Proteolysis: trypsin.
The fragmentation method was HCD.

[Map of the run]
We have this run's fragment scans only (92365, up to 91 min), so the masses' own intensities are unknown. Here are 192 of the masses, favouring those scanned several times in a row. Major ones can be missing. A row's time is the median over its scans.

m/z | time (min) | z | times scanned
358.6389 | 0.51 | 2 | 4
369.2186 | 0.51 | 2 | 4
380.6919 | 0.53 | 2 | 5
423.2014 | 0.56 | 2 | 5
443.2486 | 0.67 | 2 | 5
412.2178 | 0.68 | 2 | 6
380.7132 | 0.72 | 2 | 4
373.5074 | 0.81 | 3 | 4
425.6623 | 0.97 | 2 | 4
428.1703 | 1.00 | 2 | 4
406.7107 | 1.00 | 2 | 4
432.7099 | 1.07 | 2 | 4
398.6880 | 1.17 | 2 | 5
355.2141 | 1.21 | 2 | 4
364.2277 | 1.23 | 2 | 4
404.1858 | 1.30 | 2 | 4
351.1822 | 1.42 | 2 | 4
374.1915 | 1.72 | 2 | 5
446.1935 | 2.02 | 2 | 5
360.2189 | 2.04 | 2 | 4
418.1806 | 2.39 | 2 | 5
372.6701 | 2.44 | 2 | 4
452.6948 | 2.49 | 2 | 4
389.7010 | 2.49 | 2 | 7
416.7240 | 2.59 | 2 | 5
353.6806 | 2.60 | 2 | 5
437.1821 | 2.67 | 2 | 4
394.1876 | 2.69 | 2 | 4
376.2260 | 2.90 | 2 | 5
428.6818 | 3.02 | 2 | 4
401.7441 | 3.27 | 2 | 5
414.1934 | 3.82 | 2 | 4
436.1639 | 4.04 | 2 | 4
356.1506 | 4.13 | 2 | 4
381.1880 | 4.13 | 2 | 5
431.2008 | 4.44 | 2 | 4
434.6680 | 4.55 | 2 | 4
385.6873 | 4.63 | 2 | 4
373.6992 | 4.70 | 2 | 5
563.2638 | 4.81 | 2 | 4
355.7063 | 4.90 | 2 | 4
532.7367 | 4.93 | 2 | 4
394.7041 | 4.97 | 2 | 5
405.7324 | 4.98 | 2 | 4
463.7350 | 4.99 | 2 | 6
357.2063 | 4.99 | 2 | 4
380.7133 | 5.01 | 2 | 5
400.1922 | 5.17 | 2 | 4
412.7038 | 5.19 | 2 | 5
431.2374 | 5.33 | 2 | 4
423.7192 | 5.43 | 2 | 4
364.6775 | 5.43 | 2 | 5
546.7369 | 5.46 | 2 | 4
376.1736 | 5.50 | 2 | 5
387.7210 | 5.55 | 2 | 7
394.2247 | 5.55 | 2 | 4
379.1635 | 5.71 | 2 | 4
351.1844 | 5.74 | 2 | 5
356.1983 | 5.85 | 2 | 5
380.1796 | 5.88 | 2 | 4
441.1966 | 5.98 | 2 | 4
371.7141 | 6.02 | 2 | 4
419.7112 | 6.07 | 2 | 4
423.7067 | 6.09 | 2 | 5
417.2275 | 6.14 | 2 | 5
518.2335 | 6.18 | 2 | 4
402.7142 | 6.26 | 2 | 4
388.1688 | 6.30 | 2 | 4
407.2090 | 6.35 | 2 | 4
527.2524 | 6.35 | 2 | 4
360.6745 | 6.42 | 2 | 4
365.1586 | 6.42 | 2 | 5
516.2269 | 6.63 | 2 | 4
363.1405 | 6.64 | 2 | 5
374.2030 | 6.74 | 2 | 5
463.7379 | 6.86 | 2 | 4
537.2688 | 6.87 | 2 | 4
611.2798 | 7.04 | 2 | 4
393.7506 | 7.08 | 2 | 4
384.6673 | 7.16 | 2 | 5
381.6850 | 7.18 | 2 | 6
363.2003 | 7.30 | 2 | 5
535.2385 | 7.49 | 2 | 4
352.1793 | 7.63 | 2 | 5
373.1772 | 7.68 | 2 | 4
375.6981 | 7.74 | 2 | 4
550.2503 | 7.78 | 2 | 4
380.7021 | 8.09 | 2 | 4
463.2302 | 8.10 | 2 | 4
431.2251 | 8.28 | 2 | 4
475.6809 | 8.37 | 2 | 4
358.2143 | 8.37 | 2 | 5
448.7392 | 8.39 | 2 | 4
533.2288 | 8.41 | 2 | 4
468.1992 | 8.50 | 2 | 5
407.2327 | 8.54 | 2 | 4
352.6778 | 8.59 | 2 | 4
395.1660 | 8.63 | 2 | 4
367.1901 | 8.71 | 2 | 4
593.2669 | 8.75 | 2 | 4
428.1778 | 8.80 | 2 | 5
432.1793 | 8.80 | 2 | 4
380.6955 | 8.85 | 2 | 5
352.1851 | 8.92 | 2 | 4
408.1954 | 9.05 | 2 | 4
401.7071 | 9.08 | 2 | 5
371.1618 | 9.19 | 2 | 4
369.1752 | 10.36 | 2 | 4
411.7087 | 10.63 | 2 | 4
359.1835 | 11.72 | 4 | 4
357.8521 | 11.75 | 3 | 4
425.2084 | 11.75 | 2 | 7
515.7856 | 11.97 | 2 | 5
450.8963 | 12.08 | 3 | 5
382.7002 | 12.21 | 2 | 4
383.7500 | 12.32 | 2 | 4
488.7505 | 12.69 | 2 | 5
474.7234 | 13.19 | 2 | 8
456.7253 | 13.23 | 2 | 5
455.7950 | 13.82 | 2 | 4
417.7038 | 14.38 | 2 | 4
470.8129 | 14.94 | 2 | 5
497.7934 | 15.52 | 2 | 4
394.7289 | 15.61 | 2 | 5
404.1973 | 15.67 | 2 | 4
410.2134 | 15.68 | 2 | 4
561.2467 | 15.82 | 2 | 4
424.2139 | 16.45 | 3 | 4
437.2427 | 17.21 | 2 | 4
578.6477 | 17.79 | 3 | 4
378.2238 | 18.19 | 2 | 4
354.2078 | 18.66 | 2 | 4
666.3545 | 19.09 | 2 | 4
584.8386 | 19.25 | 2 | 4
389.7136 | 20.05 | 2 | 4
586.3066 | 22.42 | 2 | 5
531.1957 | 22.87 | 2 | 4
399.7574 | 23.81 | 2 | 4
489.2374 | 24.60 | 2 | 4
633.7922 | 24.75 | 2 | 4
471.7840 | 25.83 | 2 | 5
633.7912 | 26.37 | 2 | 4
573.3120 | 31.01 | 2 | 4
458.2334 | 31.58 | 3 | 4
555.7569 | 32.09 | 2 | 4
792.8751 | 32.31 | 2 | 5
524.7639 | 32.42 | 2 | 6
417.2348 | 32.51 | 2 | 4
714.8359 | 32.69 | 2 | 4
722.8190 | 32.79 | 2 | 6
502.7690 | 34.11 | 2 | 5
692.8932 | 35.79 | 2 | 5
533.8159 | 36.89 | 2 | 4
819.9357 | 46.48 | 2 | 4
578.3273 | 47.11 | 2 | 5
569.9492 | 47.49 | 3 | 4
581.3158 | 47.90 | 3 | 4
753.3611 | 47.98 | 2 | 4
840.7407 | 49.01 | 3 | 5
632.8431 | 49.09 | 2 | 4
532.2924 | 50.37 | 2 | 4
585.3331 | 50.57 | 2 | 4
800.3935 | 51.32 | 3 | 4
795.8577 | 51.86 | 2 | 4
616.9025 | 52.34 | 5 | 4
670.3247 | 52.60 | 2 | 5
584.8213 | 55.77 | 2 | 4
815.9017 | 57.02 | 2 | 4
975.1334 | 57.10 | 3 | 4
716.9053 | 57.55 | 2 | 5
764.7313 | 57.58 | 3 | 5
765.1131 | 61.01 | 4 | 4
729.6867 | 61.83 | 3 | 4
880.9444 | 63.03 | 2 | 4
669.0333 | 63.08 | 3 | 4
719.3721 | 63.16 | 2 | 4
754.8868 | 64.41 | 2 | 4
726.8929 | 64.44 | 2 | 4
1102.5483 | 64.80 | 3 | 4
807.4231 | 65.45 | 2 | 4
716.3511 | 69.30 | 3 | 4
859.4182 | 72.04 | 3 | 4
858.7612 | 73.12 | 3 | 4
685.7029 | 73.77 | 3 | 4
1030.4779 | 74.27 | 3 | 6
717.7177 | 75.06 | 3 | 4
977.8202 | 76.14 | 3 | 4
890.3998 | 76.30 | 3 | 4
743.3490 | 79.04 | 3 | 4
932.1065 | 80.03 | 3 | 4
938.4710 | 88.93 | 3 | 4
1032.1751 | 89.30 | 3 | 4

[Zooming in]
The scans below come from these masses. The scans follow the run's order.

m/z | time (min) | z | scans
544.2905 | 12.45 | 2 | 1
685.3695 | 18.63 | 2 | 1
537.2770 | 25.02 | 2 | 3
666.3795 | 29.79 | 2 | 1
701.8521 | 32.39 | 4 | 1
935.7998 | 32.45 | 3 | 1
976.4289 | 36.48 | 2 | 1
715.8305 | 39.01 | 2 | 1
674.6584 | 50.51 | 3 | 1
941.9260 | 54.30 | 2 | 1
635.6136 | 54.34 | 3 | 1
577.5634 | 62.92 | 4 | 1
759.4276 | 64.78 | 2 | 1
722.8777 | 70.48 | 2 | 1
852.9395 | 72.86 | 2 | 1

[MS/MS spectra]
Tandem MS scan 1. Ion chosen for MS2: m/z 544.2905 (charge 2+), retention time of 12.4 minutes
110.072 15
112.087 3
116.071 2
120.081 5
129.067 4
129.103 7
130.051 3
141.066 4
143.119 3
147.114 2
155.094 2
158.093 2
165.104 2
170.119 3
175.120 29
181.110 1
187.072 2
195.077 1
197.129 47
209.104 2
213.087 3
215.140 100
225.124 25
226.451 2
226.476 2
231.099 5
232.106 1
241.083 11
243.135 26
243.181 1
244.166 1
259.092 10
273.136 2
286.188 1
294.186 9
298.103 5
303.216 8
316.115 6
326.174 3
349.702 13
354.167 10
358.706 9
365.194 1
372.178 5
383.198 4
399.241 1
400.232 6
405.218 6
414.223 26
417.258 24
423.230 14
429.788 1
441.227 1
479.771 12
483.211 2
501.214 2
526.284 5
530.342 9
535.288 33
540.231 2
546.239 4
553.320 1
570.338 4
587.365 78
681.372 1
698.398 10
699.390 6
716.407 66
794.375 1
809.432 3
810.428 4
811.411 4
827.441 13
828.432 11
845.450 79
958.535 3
Marked peaks: 175.12 y1; 303.22 y2; 417.26 y3; 530.34 y4; 587.37 y5; 294.19 y5^2; 716.41 y6; 358.71 y6^2; 845.45 y7; 423.23 y7^2; 958.54 y8; 479.77 y8^2; 243.14 b2; 372.18 b3; 158.09 y1-NH3; 286.19 y2-NH3; 400.23 y3-NH3; 570.34 y5-NH3; 698.40 y6-H2O; 349.70 y6-H2O^2; 827.44 y7-H2O; 414.22 y7-H2O^2; 225.12 b2-H2O; 354.17 b3-H2O; 483.21 b4-H2O; 540.23 b5-H2O; 215.14 a2; 535.29 precursor-H2O^2; 187.07 int(EG); 231.10 int(EE-CO); 241.08 int(EE-H2O); 259.09 int(EE); 298.10 int(EEG-H2O); 316.12 int(EEG); 112.09 immonium R-NH3
Proposed peptide: ELEEGINKR, probability 99%

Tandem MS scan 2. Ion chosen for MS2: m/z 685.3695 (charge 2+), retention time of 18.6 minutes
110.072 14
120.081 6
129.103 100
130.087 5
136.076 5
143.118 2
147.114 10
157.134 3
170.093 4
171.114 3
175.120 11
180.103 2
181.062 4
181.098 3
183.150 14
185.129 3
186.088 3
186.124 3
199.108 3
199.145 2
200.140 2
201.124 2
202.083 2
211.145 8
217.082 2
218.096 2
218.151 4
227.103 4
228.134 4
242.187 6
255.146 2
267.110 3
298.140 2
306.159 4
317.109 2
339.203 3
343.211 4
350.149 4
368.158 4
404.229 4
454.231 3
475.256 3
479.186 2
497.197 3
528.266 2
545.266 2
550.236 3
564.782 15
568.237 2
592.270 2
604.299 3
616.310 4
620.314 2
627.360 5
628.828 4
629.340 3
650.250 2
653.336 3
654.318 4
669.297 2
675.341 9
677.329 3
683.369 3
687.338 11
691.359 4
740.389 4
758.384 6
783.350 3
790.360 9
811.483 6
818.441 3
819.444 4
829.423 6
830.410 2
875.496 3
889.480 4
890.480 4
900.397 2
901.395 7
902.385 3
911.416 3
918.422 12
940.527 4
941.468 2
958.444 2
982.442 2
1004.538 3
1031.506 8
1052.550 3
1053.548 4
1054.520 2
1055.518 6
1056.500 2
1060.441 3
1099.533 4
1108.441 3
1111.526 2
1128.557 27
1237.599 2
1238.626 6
Marked peaks: 147.11 y1; 218.15 y2; 475.26 y4; 604.30 y5; 675.34 y6; 790.36 y7; 918.42 y8; 1031.51 y9; 1128.56 y10; 564.78 y10^2; 628.83 y11^2; 242.19 b2; 129.10 y1-H2O; 130.09 y1-NH3; 200.14 y2-H2O; 201.12 y2-NH3; 900.40 y8-H2O; 901.40 y8-NH3; 1111.53 y10-NH3; 1238.63 y11-H2O; 620.31 y11-NH3^2; 339.20 b6-H2O^2; 454.23 int(PLQD)
Proposed peptide: LKPLQDAEEQAK, probability 99%

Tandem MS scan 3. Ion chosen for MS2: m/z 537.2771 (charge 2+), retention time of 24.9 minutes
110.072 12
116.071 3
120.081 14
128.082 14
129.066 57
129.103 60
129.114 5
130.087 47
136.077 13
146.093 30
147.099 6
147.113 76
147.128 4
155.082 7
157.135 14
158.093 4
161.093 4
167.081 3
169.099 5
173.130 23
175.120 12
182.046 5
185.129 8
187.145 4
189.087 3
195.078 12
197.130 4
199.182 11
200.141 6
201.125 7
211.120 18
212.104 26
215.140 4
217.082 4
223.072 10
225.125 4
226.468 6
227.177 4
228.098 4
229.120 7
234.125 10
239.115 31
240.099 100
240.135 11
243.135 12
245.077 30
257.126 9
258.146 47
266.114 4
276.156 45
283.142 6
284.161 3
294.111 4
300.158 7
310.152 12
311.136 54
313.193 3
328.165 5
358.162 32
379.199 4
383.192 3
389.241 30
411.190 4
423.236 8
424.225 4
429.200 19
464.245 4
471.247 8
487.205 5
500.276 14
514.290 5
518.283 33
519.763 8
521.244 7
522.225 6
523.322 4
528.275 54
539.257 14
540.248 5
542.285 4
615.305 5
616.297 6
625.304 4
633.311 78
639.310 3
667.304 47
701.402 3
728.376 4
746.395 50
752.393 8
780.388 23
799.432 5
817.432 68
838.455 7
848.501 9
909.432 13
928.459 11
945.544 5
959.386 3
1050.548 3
Marked peaks: 147.11 y1; 276.16 y2; 389.24 y3; 518.28 y4; 633.31 y5; 746.40 y6; 817.43 y7; 257.13 b2; 328.17 b3; 129.10 y1-H2O; 130.09 y1-NH3; 258.15 y2-H2O; 500.28 y4-H2O; 615.31 y5-H2O; 928.46 y8-NH3; 464.25 y8-H2O^2; 239.12 b2-H2O; 240.10 b2-NH3; 310.15 b3-H2O; 311.14 b3-NH3; 423.24 b4-H2O; 424.23 b4-NH3; 667.30 b6-H2O; 780.39 b7-H2O; 909.43 b8-H2O; 528.28 precursor-H2O^2; 157.14 int(AL-CO); 185.13 int(AL); 201.13 int(LD-CO); 215.14 int(EL-CO); 217.08 int(DE-CO); 225.13 int(EL-H2O); 229.12 int(LD); 243.14 int(EL); 245.08 int(DE); 300.16 int(ALD); 358.16 int(LDE); 429.20 int(ALDE); 471.25 int(LDEL); 487.21 int(DELE)
Proposed peptide: QQALDELEK, probability 99%

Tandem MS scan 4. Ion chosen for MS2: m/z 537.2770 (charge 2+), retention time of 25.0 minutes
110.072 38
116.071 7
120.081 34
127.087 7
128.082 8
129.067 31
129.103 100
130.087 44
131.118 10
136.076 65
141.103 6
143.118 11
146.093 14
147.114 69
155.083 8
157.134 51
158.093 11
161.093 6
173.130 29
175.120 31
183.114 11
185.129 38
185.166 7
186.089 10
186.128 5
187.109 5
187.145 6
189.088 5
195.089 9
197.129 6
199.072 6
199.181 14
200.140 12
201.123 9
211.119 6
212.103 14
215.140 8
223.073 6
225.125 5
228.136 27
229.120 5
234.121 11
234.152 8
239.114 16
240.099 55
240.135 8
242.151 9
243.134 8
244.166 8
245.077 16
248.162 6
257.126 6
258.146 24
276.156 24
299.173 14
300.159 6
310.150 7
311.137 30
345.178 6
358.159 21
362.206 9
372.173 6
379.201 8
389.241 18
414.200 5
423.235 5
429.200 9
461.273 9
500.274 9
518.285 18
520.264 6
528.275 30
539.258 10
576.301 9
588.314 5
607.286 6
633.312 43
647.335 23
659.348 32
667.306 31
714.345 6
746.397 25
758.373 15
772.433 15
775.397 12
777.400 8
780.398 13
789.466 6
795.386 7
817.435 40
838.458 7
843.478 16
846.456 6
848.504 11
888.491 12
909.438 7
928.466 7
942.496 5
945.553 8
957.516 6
The same precursor as scan 3 and at about the same time. The peaks in common include that scan's b2, y1, y2, y3, y4, y5, y6 and y7.
Marked peaks: 147.11 y1; 276.16 y2; 389.24 y3; 518.29 y4; 633.31 y5; 746.40 y6; 817.44 y7; 257.13 b2; 129.10 y1-H2O; 130.09 y1-NH3; 258.15 y2-H2O; 500.27 y4-H2O; 928.47 y8-NH3; 239.11 b2-H2O; 240.10 b2-NH3; 310.15 b3-H2O; 311.14 b3-NH3; 423.24 b4-H2O; 667.31 b6-H2O; 780.40 b7-H2O; 909.44 b8-H2O; 528.28 precursor-H2O^2; 300.16 int(ALD); 358.16 int(LDE); 429.20 int(ALDE)
Proposed peptide: QQALDELEK, probability 99%

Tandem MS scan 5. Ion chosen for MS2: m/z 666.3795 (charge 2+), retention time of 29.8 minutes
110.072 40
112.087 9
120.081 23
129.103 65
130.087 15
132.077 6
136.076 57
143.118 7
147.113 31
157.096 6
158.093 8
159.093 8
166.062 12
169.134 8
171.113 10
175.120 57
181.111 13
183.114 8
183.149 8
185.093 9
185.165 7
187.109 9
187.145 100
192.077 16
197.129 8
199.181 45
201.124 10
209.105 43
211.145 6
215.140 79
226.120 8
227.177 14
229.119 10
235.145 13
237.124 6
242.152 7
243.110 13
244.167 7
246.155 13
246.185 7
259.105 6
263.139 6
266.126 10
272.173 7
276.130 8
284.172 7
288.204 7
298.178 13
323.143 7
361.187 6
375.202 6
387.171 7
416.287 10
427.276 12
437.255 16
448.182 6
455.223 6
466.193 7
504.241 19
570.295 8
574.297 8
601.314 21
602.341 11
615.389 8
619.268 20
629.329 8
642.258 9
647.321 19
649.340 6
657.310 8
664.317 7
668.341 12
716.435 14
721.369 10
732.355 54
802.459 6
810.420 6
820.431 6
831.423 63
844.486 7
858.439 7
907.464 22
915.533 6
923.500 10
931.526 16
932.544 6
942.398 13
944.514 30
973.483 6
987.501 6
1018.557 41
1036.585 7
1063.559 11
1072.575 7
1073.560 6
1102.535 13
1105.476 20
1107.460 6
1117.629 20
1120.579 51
Marked peaks: 147.11 y1; 246.19 y2; 416.29 y4; 615.39 y6; 716.44 y7; 844.49 y8; 931.53 y9; 1018.56 y10; 1117.63 y11; 215.14 b2; 973.48 b10; 129.10 y1-H2O; 130.09 y1-NH3; 197.13 b2-H2O; 187.15 a2
Proposed peptide: TLVSSQTAQGIVK, probability 99%

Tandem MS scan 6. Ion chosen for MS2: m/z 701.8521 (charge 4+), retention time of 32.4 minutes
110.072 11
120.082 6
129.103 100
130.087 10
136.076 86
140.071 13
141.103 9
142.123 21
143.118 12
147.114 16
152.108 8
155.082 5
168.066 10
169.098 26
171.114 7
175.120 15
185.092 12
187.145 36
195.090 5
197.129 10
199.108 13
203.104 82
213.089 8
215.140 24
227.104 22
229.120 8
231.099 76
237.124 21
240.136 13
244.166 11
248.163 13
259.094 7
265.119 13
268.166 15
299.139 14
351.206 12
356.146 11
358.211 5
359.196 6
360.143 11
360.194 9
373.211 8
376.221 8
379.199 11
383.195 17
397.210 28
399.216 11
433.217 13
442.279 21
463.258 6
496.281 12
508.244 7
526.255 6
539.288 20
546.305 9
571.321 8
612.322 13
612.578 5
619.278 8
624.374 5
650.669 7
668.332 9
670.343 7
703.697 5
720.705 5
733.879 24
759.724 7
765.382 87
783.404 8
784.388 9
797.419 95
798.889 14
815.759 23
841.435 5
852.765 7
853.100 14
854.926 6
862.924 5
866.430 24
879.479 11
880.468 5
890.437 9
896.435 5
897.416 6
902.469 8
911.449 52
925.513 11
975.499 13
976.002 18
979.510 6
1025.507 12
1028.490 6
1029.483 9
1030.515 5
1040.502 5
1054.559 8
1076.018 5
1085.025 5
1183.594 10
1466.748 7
Marked peaks: 175.12 y1; 442.28 y4; 571.32 y5; 797.42 y7; 399.22 y7^2; 925.51 y8; 463.26 y8^2; 1054.56 y9; 1183.59 y10; 1466.75 y13; 733.88 y13^2; 862.92 y15^2; 911.45 y16^2; 975.50 y17^2; 650.67 y17^3; 759.72 y20^3; 783.40 y21^3; 815.76 y22^3; 231.10 b2; 360.14 b3; 213.09 b2-H2O; 203.10 a2; 268.17 int(PAV); 356.15 int(EEP); 397.21 int(EPAV); 496.28 int(PAVEV); 624.37 int(PAVEVK); 670.34 int(PSVEEK); 976.00 y17^2 isotope
Proposed peptide: TEEPAVEVKPEEPSVEEKPEEPAVR, probability 99%

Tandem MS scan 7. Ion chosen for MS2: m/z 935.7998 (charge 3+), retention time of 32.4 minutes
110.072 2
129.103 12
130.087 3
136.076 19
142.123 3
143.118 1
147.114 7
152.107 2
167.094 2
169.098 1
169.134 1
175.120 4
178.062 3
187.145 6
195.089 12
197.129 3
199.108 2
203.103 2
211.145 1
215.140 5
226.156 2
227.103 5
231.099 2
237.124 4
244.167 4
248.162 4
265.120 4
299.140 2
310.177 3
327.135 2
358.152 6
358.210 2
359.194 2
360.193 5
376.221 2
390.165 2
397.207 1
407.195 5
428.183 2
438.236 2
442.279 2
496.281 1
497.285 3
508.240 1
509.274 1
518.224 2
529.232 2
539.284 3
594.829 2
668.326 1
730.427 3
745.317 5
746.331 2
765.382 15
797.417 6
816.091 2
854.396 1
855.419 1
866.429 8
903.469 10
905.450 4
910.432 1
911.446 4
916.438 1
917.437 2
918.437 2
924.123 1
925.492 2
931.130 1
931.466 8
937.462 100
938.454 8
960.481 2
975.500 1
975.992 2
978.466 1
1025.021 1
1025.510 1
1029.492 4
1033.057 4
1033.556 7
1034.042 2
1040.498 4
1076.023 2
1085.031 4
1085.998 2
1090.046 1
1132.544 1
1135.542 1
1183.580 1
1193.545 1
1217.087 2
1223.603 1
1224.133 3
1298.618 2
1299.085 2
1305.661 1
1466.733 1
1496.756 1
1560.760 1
Marked peaks: 175.12 y1; 442.28 y4; 797.42 y7; 925.49 y8; 1183.58 y10; 1466.73 y13; 911.45 y16^2; 975.50 y17^2; 1025.02 y18^2; 231.10 b2; 855.42 b8; 854.40 y15-NH3^2; 203.10 a2
Proposed peptide: TEEPAVEVKPEEPSVEEKPEEPAVR isolated at M+1, probability 75%; else none of these, probability 25%

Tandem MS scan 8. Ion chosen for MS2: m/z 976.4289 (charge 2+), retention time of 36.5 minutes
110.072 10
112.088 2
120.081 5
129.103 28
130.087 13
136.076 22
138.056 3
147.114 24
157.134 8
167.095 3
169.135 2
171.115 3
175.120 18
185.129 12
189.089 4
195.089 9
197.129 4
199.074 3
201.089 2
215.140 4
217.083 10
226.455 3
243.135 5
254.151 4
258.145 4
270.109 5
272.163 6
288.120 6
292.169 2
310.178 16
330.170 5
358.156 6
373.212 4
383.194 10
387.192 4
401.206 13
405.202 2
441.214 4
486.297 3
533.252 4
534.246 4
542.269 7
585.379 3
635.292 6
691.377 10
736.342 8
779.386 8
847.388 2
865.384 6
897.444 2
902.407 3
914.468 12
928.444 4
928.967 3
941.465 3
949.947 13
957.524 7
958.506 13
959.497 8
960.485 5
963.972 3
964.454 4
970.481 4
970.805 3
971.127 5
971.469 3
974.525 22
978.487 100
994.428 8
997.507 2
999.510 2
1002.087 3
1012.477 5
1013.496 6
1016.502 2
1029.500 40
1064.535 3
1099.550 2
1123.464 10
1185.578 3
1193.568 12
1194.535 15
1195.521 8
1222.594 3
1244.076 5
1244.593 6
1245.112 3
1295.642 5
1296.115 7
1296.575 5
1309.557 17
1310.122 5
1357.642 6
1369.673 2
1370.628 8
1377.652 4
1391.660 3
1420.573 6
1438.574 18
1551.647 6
Marked peaks: 147.11 y1; 405.20 y3; 534.25 y4; 635.29 y5; 736.34 y6; 865.38 y7; 994.43 y8; 1123.46 y9; 1309.56 y11; 1438.57 y12; 1551.65 y13; 185.13 b2; 272.16 b3; 401.21 b4; 129.10 y1-H2O; 130.09 y1-NH3; 258.15 y2-H2O; 387.19 y3-H2O; 1420.57 y12-H2O; 254.15 b3-H2O; 383.19 b4-H2O; 157.13 a2; 373.21 a4; 270.11 int(ASE-H2O); 288.12 int(ASE); 330.17 int(SEI)
Proposed peptide: LASEIEDAEEETTEEEK, probability 99%

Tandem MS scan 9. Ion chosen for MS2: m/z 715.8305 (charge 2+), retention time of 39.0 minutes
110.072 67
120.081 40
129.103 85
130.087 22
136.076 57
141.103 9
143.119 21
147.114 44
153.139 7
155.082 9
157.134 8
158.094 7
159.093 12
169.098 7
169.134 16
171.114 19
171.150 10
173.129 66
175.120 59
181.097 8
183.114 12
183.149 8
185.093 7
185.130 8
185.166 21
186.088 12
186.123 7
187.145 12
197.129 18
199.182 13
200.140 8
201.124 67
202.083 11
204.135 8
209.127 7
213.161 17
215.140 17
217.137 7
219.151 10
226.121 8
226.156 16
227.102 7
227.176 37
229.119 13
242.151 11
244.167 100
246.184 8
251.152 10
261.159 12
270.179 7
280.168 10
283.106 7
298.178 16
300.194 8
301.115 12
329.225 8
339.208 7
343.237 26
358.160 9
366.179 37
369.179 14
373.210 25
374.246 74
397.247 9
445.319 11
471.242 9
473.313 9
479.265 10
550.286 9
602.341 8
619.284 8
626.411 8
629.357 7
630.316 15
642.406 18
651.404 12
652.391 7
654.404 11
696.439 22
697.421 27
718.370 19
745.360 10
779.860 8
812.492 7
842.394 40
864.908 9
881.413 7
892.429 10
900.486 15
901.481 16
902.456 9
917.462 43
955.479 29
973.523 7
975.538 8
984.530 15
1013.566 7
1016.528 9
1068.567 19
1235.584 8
Marked peaks: 147.11 y1; 373.21 y3; 619.28 y5; 881.41 y7; 201.12 b2; 129.10 y1-H2O; 130.09 y1-NH3; 183.11 b2-H2O; 369.18 b4-H2O; 173.13 a2; 136.08 immonium Y
Proposed peptide: LSEGYYVMDPEK, probability 55%; else none of these, probability 45%

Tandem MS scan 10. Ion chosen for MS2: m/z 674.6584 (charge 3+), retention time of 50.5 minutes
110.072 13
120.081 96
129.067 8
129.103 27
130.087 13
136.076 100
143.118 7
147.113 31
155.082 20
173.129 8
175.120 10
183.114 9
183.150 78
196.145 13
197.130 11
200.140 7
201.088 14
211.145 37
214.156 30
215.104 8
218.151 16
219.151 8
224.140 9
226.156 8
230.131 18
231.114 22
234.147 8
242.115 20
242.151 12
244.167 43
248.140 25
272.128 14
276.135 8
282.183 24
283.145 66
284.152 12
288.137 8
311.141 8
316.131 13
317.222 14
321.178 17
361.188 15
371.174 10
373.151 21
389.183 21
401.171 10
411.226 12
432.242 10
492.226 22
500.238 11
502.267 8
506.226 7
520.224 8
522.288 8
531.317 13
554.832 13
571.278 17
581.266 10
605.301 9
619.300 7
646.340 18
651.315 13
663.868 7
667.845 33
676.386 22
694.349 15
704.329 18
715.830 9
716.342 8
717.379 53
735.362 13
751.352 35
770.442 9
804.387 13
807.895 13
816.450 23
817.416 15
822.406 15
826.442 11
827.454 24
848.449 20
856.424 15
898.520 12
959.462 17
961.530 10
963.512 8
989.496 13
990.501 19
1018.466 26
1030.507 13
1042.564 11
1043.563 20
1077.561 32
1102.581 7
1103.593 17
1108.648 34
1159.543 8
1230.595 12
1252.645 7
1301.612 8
Marked peaks: 147.11 y1; 234.15 y2; 321.18 y3; 581.27 y5; 694.35 y6; 822.41 y7; 959.46 y8; 1030.51 y9; 1159.54 y10; 1230.60 y11; 1301.61 y12; 651.32 y12^2; 715.83 y13^2; 751.35 y14^2; 807.90 y15^2; 856.42 y16^2; 311.14 b2; 129.10 y1-H2O; 130.09 y1-NH3; 804.39 y7-H2O; 571.28 y10-H2O^2; 283.15 a2; 272.13 int(AEA); 282.18 int(PLA); 401.17 int(EAAE); 411.23 int(PLAE); 110.07 immonium H; 120.08 immonium F; 136.08 immonium Y
Proposed peptide: YFPLAEAAEAHQLMESSK, probability 99%

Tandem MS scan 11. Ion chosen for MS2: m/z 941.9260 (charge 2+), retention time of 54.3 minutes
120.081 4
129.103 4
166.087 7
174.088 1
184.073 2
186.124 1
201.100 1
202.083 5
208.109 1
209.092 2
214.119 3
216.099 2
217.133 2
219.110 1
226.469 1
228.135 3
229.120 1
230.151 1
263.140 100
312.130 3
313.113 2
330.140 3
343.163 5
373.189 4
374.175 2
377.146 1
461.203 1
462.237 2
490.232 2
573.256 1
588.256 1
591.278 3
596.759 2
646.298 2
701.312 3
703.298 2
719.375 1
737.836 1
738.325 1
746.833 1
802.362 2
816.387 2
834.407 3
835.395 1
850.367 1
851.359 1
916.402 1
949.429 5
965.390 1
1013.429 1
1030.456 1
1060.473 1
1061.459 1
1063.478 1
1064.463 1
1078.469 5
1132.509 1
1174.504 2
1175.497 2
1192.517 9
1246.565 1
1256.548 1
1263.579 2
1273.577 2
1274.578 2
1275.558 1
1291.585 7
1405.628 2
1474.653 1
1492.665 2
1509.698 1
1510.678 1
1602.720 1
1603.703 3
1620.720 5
Marked peaks: 166.09 y1; 263.14 y2; 228.14 b3; 343.16 b4; 490.23 b5; 591.28 b6; 719.38 b7; 834.41 b8; 949.43 b9; 1078.47 b10; 1192.52 b11; 596.76 b11^2; 1291.59 b12; 646.30 b12^2; 1405.63 b13; 1492.67 b14; 746.83 b14^2; 1620.72 b15; 373.19 y3-H2O; 374.18 y3-NH3; 461.20 y4-NH3; 1275.56 y11-NH3; 816.39 b8-H2O; 1174.50 b11-H2O; 1175.50 b11-NH3; 1273.58 b12-H2O; 1474.65 b14-H2O; 737.84 b14-H2O^2; 738.33 b14-NH3^2; 1602.72 b15-H2O; 1603.70 b15-NH3; 462.24 a5; 174.09 int(NS-CO); 184.07 int(NS-H2O); 186.12 int(NV-CO); 202.08 int(NS); 214.12 int(NV); 216.10 int(SQ); 229.12 int(LD); 230.15 int(TK); 312.13 int(NSQ-H2O); 330.14 int(NSQ); 120.08 immonium F; 1274.58 b12-H2O isotope
Proposed peptide: GGLDFTKDDENVNSQPF, probability 99%

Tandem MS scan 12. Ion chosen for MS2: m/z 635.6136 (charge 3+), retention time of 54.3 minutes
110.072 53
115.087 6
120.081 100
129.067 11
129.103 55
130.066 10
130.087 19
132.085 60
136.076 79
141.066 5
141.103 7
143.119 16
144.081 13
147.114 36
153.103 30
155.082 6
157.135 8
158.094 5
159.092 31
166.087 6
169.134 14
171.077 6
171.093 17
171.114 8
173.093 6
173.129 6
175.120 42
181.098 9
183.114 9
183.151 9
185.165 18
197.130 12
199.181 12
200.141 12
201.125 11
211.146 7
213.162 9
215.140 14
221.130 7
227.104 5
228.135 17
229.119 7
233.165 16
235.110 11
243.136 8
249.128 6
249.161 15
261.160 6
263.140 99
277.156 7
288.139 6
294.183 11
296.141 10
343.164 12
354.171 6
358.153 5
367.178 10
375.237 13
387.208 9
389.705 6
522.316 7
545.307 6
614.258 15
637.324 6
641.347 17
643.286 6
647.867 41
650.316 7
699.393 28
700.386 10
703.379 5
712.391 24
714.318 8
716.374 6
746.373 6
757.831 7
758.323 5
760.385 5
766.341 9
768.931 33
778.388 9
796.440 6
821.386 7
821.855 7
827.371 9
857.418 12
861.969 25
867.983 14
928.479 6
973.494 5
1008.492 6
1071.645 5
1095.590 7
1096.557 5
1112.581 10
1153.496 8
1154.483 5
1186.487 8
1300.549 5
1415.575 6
Marked peaks: no ion series assigned
Proposed peptide: none found

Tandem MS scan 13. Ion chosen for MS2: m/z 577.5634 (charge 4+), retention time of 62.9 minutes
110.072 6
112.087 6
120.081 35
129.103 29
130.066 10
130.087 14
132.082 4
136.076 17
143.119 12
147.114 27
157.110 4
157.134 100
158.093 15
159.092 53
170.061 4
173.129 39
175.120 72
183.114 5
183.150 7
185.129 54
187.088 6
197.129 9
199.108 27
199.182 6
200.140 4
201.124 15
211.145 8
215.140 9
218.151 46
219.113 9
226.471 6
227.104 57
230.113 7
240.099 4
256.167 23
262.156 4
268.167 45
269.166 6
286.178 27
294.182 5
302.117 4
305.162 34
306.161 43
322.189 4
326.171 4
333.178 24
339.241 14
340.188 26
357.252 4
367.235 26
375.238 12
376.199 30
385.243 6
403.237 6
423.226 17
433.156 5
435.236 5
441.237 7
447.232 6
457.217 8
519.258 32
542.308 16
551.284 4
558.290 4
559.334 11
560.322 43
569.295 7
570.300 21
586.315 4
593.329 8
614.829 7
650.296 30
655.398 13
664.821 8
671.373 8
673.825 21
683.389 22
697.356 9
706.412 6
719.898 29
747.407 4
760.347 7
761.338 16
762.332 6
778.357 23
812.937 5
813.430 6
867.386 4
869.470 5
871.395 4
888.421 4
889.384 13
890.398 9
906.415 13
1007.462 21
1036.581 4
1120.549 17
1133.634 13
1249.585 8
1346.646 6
Marked peaks: 175.12 y1; 306.16 y2; 558.29 y9^2; 614.83 y10^2; 671.37 y11^2; 719.90 y12^2; 812.94 y13^2; 457.22 b4; 570.30 b5; 683.39 b6; 869.47 b7; 435.24 b7^2; 157.11 y1-H2O; 158.09 y1-NH3; 542.31 a5; 112.09 immonium R-NH3; 159.09 immonium W
Proposed peptide: REGNLIWPLLLDNVRPDMR, probability 99%

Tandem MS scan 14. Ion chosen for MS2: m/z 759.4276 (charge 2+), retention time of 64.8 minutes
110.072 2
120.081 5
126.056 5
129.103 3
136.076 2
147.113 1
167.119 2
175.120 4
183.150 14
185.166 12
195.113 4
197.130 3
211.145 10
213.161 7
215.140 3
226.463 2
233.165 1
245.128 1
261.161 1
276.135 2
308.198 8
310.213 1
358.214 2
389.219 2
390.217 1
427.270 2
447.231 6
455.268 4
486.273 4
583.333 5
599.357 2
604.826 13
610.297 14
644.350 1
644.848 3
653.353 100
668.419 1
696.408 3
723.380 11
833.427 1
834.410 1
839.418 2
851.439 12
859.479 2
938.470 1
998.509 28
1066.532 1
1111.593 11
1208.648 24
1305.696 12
Marked peaks: 175.12 y1; 447.23 y4; 610.30 y5; 723.38 y6; 851.44 y7; 998.51 y8; 1111.59 y9; 1208.65 y10; 604.83 y10^2; 1305.70 y11; 653.35 y11^2; 213.16 b2; 310.21 b3; 245.13 y2-NH3; 833.43 y7-H2O; 834.41 y7-NH3; 644.35 y11-H2O^2; 185.17 a2; 167.12 int(PP-CO); 183.15 int(LP-CO); 195.11 int(PP); 211.15 int(LP); 233.17 int(IF-CO); 261.16 int(IF); 276.14 int(FQ); 308.20 int(LPP); 358.21 int(PIF); 389.22 int(IFQ); 455.27 int(PPIF); 486.27 int(PIFQ); 599.36 int(PIFQI); 696.41 int(PPIFQI); 120.08 immonium F; 136.08 immonium Y
Proposed peptide: VLPPIFQIYGQSR, probability 99%

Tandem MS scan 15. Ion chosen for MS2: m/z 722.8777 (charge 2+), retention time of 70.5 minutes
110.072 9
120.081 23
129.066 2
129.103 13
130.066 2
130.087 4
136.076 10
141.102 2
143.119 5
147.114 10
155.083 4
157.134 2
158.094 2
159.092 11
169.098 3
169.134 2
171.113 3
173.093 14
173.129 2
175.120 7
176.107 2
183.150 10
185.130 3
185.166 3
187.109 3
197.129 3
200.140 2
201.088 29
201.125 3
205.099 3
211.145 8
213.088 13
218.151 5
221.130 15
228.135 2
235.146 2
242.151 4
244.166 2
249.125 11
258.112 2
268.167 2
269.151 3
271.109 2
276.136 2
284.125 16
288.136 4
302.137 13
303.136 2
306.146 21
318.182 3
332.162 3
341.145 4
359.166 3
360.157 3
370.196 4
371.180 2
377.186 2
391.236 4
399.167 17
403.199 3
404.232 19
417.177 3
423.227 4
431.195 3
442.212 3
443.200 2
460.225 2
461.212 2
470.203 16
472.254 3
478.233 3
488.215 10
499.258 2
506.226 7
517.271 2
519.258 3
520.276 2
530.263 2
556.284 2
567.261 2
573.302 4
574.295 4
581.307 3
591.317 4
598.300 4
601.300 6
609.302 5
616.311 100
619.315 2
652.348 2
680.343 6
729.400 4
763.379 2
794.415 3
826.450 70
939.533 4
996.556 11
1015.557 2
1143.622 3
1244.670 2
Marked peaks: 147.11 y1; 218.15 y2; 404.23 y3; 519.26 y4; 616.31 y5; 729.40 y6; 826.45 y7; 939.53 y8; 996.56 y9; 1143.62 y10; 1244.67 y11; 201.09 b2; 302.14 b3; 506.23 b5; 619.32 b6; 129.10 y1-H2O; 130.09 y1-NH3; 200.14 y2-H2O; 201.13 y2-NH3; 598.30 y5-H2O; 284.13 b3-H2O; 431.20 b4-H2O; 488.22 b5-H2O; 601.30 b6-H2O; 173.09 a2; 478.23 a5; 591.32 a6; 143.12 int(GI-CO); 171.11 int(GI); 183.15 int(IP-CO); 205.10 int(FG); 211.15 int(IP); 213.09 int(PD); 221.13 int(TF-CO); 249.13 int(TF); 268.17 int(GIP); 288.14 int(TFG-H2O); 306.15 int(TFG); 318.18 int(FGI); 399.17 int(PDW); 423.23 int(PIPD); 470.20 int(PDWA); 609.30 int(PIPDW); 680.34 int(PIPDWA); 120.08 immonium F; 159.09 immonium W
Proposed peptide: AETFGIPIPDWAK, probability 99%

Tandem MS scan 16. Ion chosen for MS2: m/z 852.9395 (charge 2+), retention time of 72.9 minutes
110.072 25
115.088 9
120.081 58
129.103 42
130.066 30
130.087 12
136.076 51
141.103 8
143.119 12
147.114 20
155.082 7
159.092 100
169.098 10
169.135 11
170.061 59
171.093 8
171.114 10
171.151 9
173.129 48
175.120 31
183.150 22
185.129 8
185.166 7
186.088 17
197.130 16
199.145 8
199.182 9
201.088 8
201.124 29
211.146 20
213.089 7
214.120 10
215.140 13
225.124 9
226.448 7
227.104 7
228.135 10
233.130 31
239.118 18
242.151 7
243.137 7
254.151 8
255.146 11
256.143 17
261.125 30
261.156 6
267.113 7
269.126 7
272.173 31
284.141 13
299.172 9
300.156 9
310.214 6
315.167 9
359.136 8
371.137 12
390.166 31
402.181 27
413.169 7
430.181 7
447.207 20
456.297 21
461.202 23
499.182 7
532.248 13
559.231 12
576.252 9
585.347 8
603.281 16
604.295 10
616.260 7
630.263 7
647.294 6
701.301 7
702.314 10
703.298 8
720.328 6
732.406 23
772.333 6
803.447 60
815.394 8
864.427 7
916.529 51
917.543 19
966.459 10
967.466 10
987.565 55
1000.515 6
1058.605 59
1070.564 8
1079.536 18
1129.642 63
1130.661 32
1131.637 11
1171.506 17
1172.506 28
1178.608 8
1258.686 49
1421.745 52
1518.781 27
Marked peaks: 175.12 y1; 272.17 y2; 456.30 y4; 585.35 y5; 732.41 y6; 803.45 y7; 916.53 y8; 987.57 y9; 1058.61 y10; 1129.64 y11; 1258.69 y12; 1421.75 y13; 1518.78 y14; 284.14 b2; 447.21 b3; 576.25 b4; 647.29 b5; 255.15 y2-NH3; 256.14 a2; 183.15 int(IP-CO); 185.13 int(AI); 201.09 int(EA); 211.15 int(IP); 214.12 int(AAA); 233.13 int(PY-CO); 261.13 int(PY); 390.17 int(PYE); 461.20 int(PYEA); 603.28 int(PYEAAA); 120.08 immonium F; 136.08 immonium Y; 159.09 immonium W
Proposed peptide: WPYEAAAIAFEAIPR, probability 70%; else WPYEAAALAFEAIPR, probability 30%
The sequence fits with Ile and with Leu.
Probably co-isolated: AAVSALQNQPIVNAVIDGDDIIYR/3 at m/z 852.45, with 242.15 b3; 966.46 y8; 1079.54 y9; 1178.61 y10

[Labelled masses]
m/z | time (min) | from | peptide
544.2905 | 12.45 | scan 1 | ELEEGINKR
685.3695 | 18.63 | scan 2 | LKPLQDAEEQAK
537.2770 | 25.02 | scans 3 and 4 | QQALDELEK
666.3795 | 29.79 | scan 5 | TLVSSQTAQGIVK
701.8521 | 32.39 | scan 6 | TEEPAVEVKPEEPSVEEKPEEPAVR
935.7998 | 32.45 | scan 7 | TEEPAVEVKPEEPSVEEKPEEPAVR isolated at M+1 (uncertain)
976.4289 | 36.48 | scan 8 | LASEIEDAEEETTEEEK
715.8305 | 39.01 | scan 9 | LSEGYYVMDPEK (uncertain)
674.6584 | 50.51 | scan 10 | YFPLAEAAEAHQLMESSK
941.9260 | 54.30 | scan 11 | GGLDFTKDDENVNSQPF
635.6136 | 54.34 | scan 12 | unassigned
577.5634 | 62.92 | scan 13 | REGNLIWPLLLDNVRPDMR
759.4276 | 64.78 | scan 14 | VLPPIFQIYGQSR
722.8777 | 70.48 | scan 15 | AETFGIPIPDWAK
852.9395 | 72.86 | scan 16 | WPYEAAAIAFEAIPR (I or L uncertain)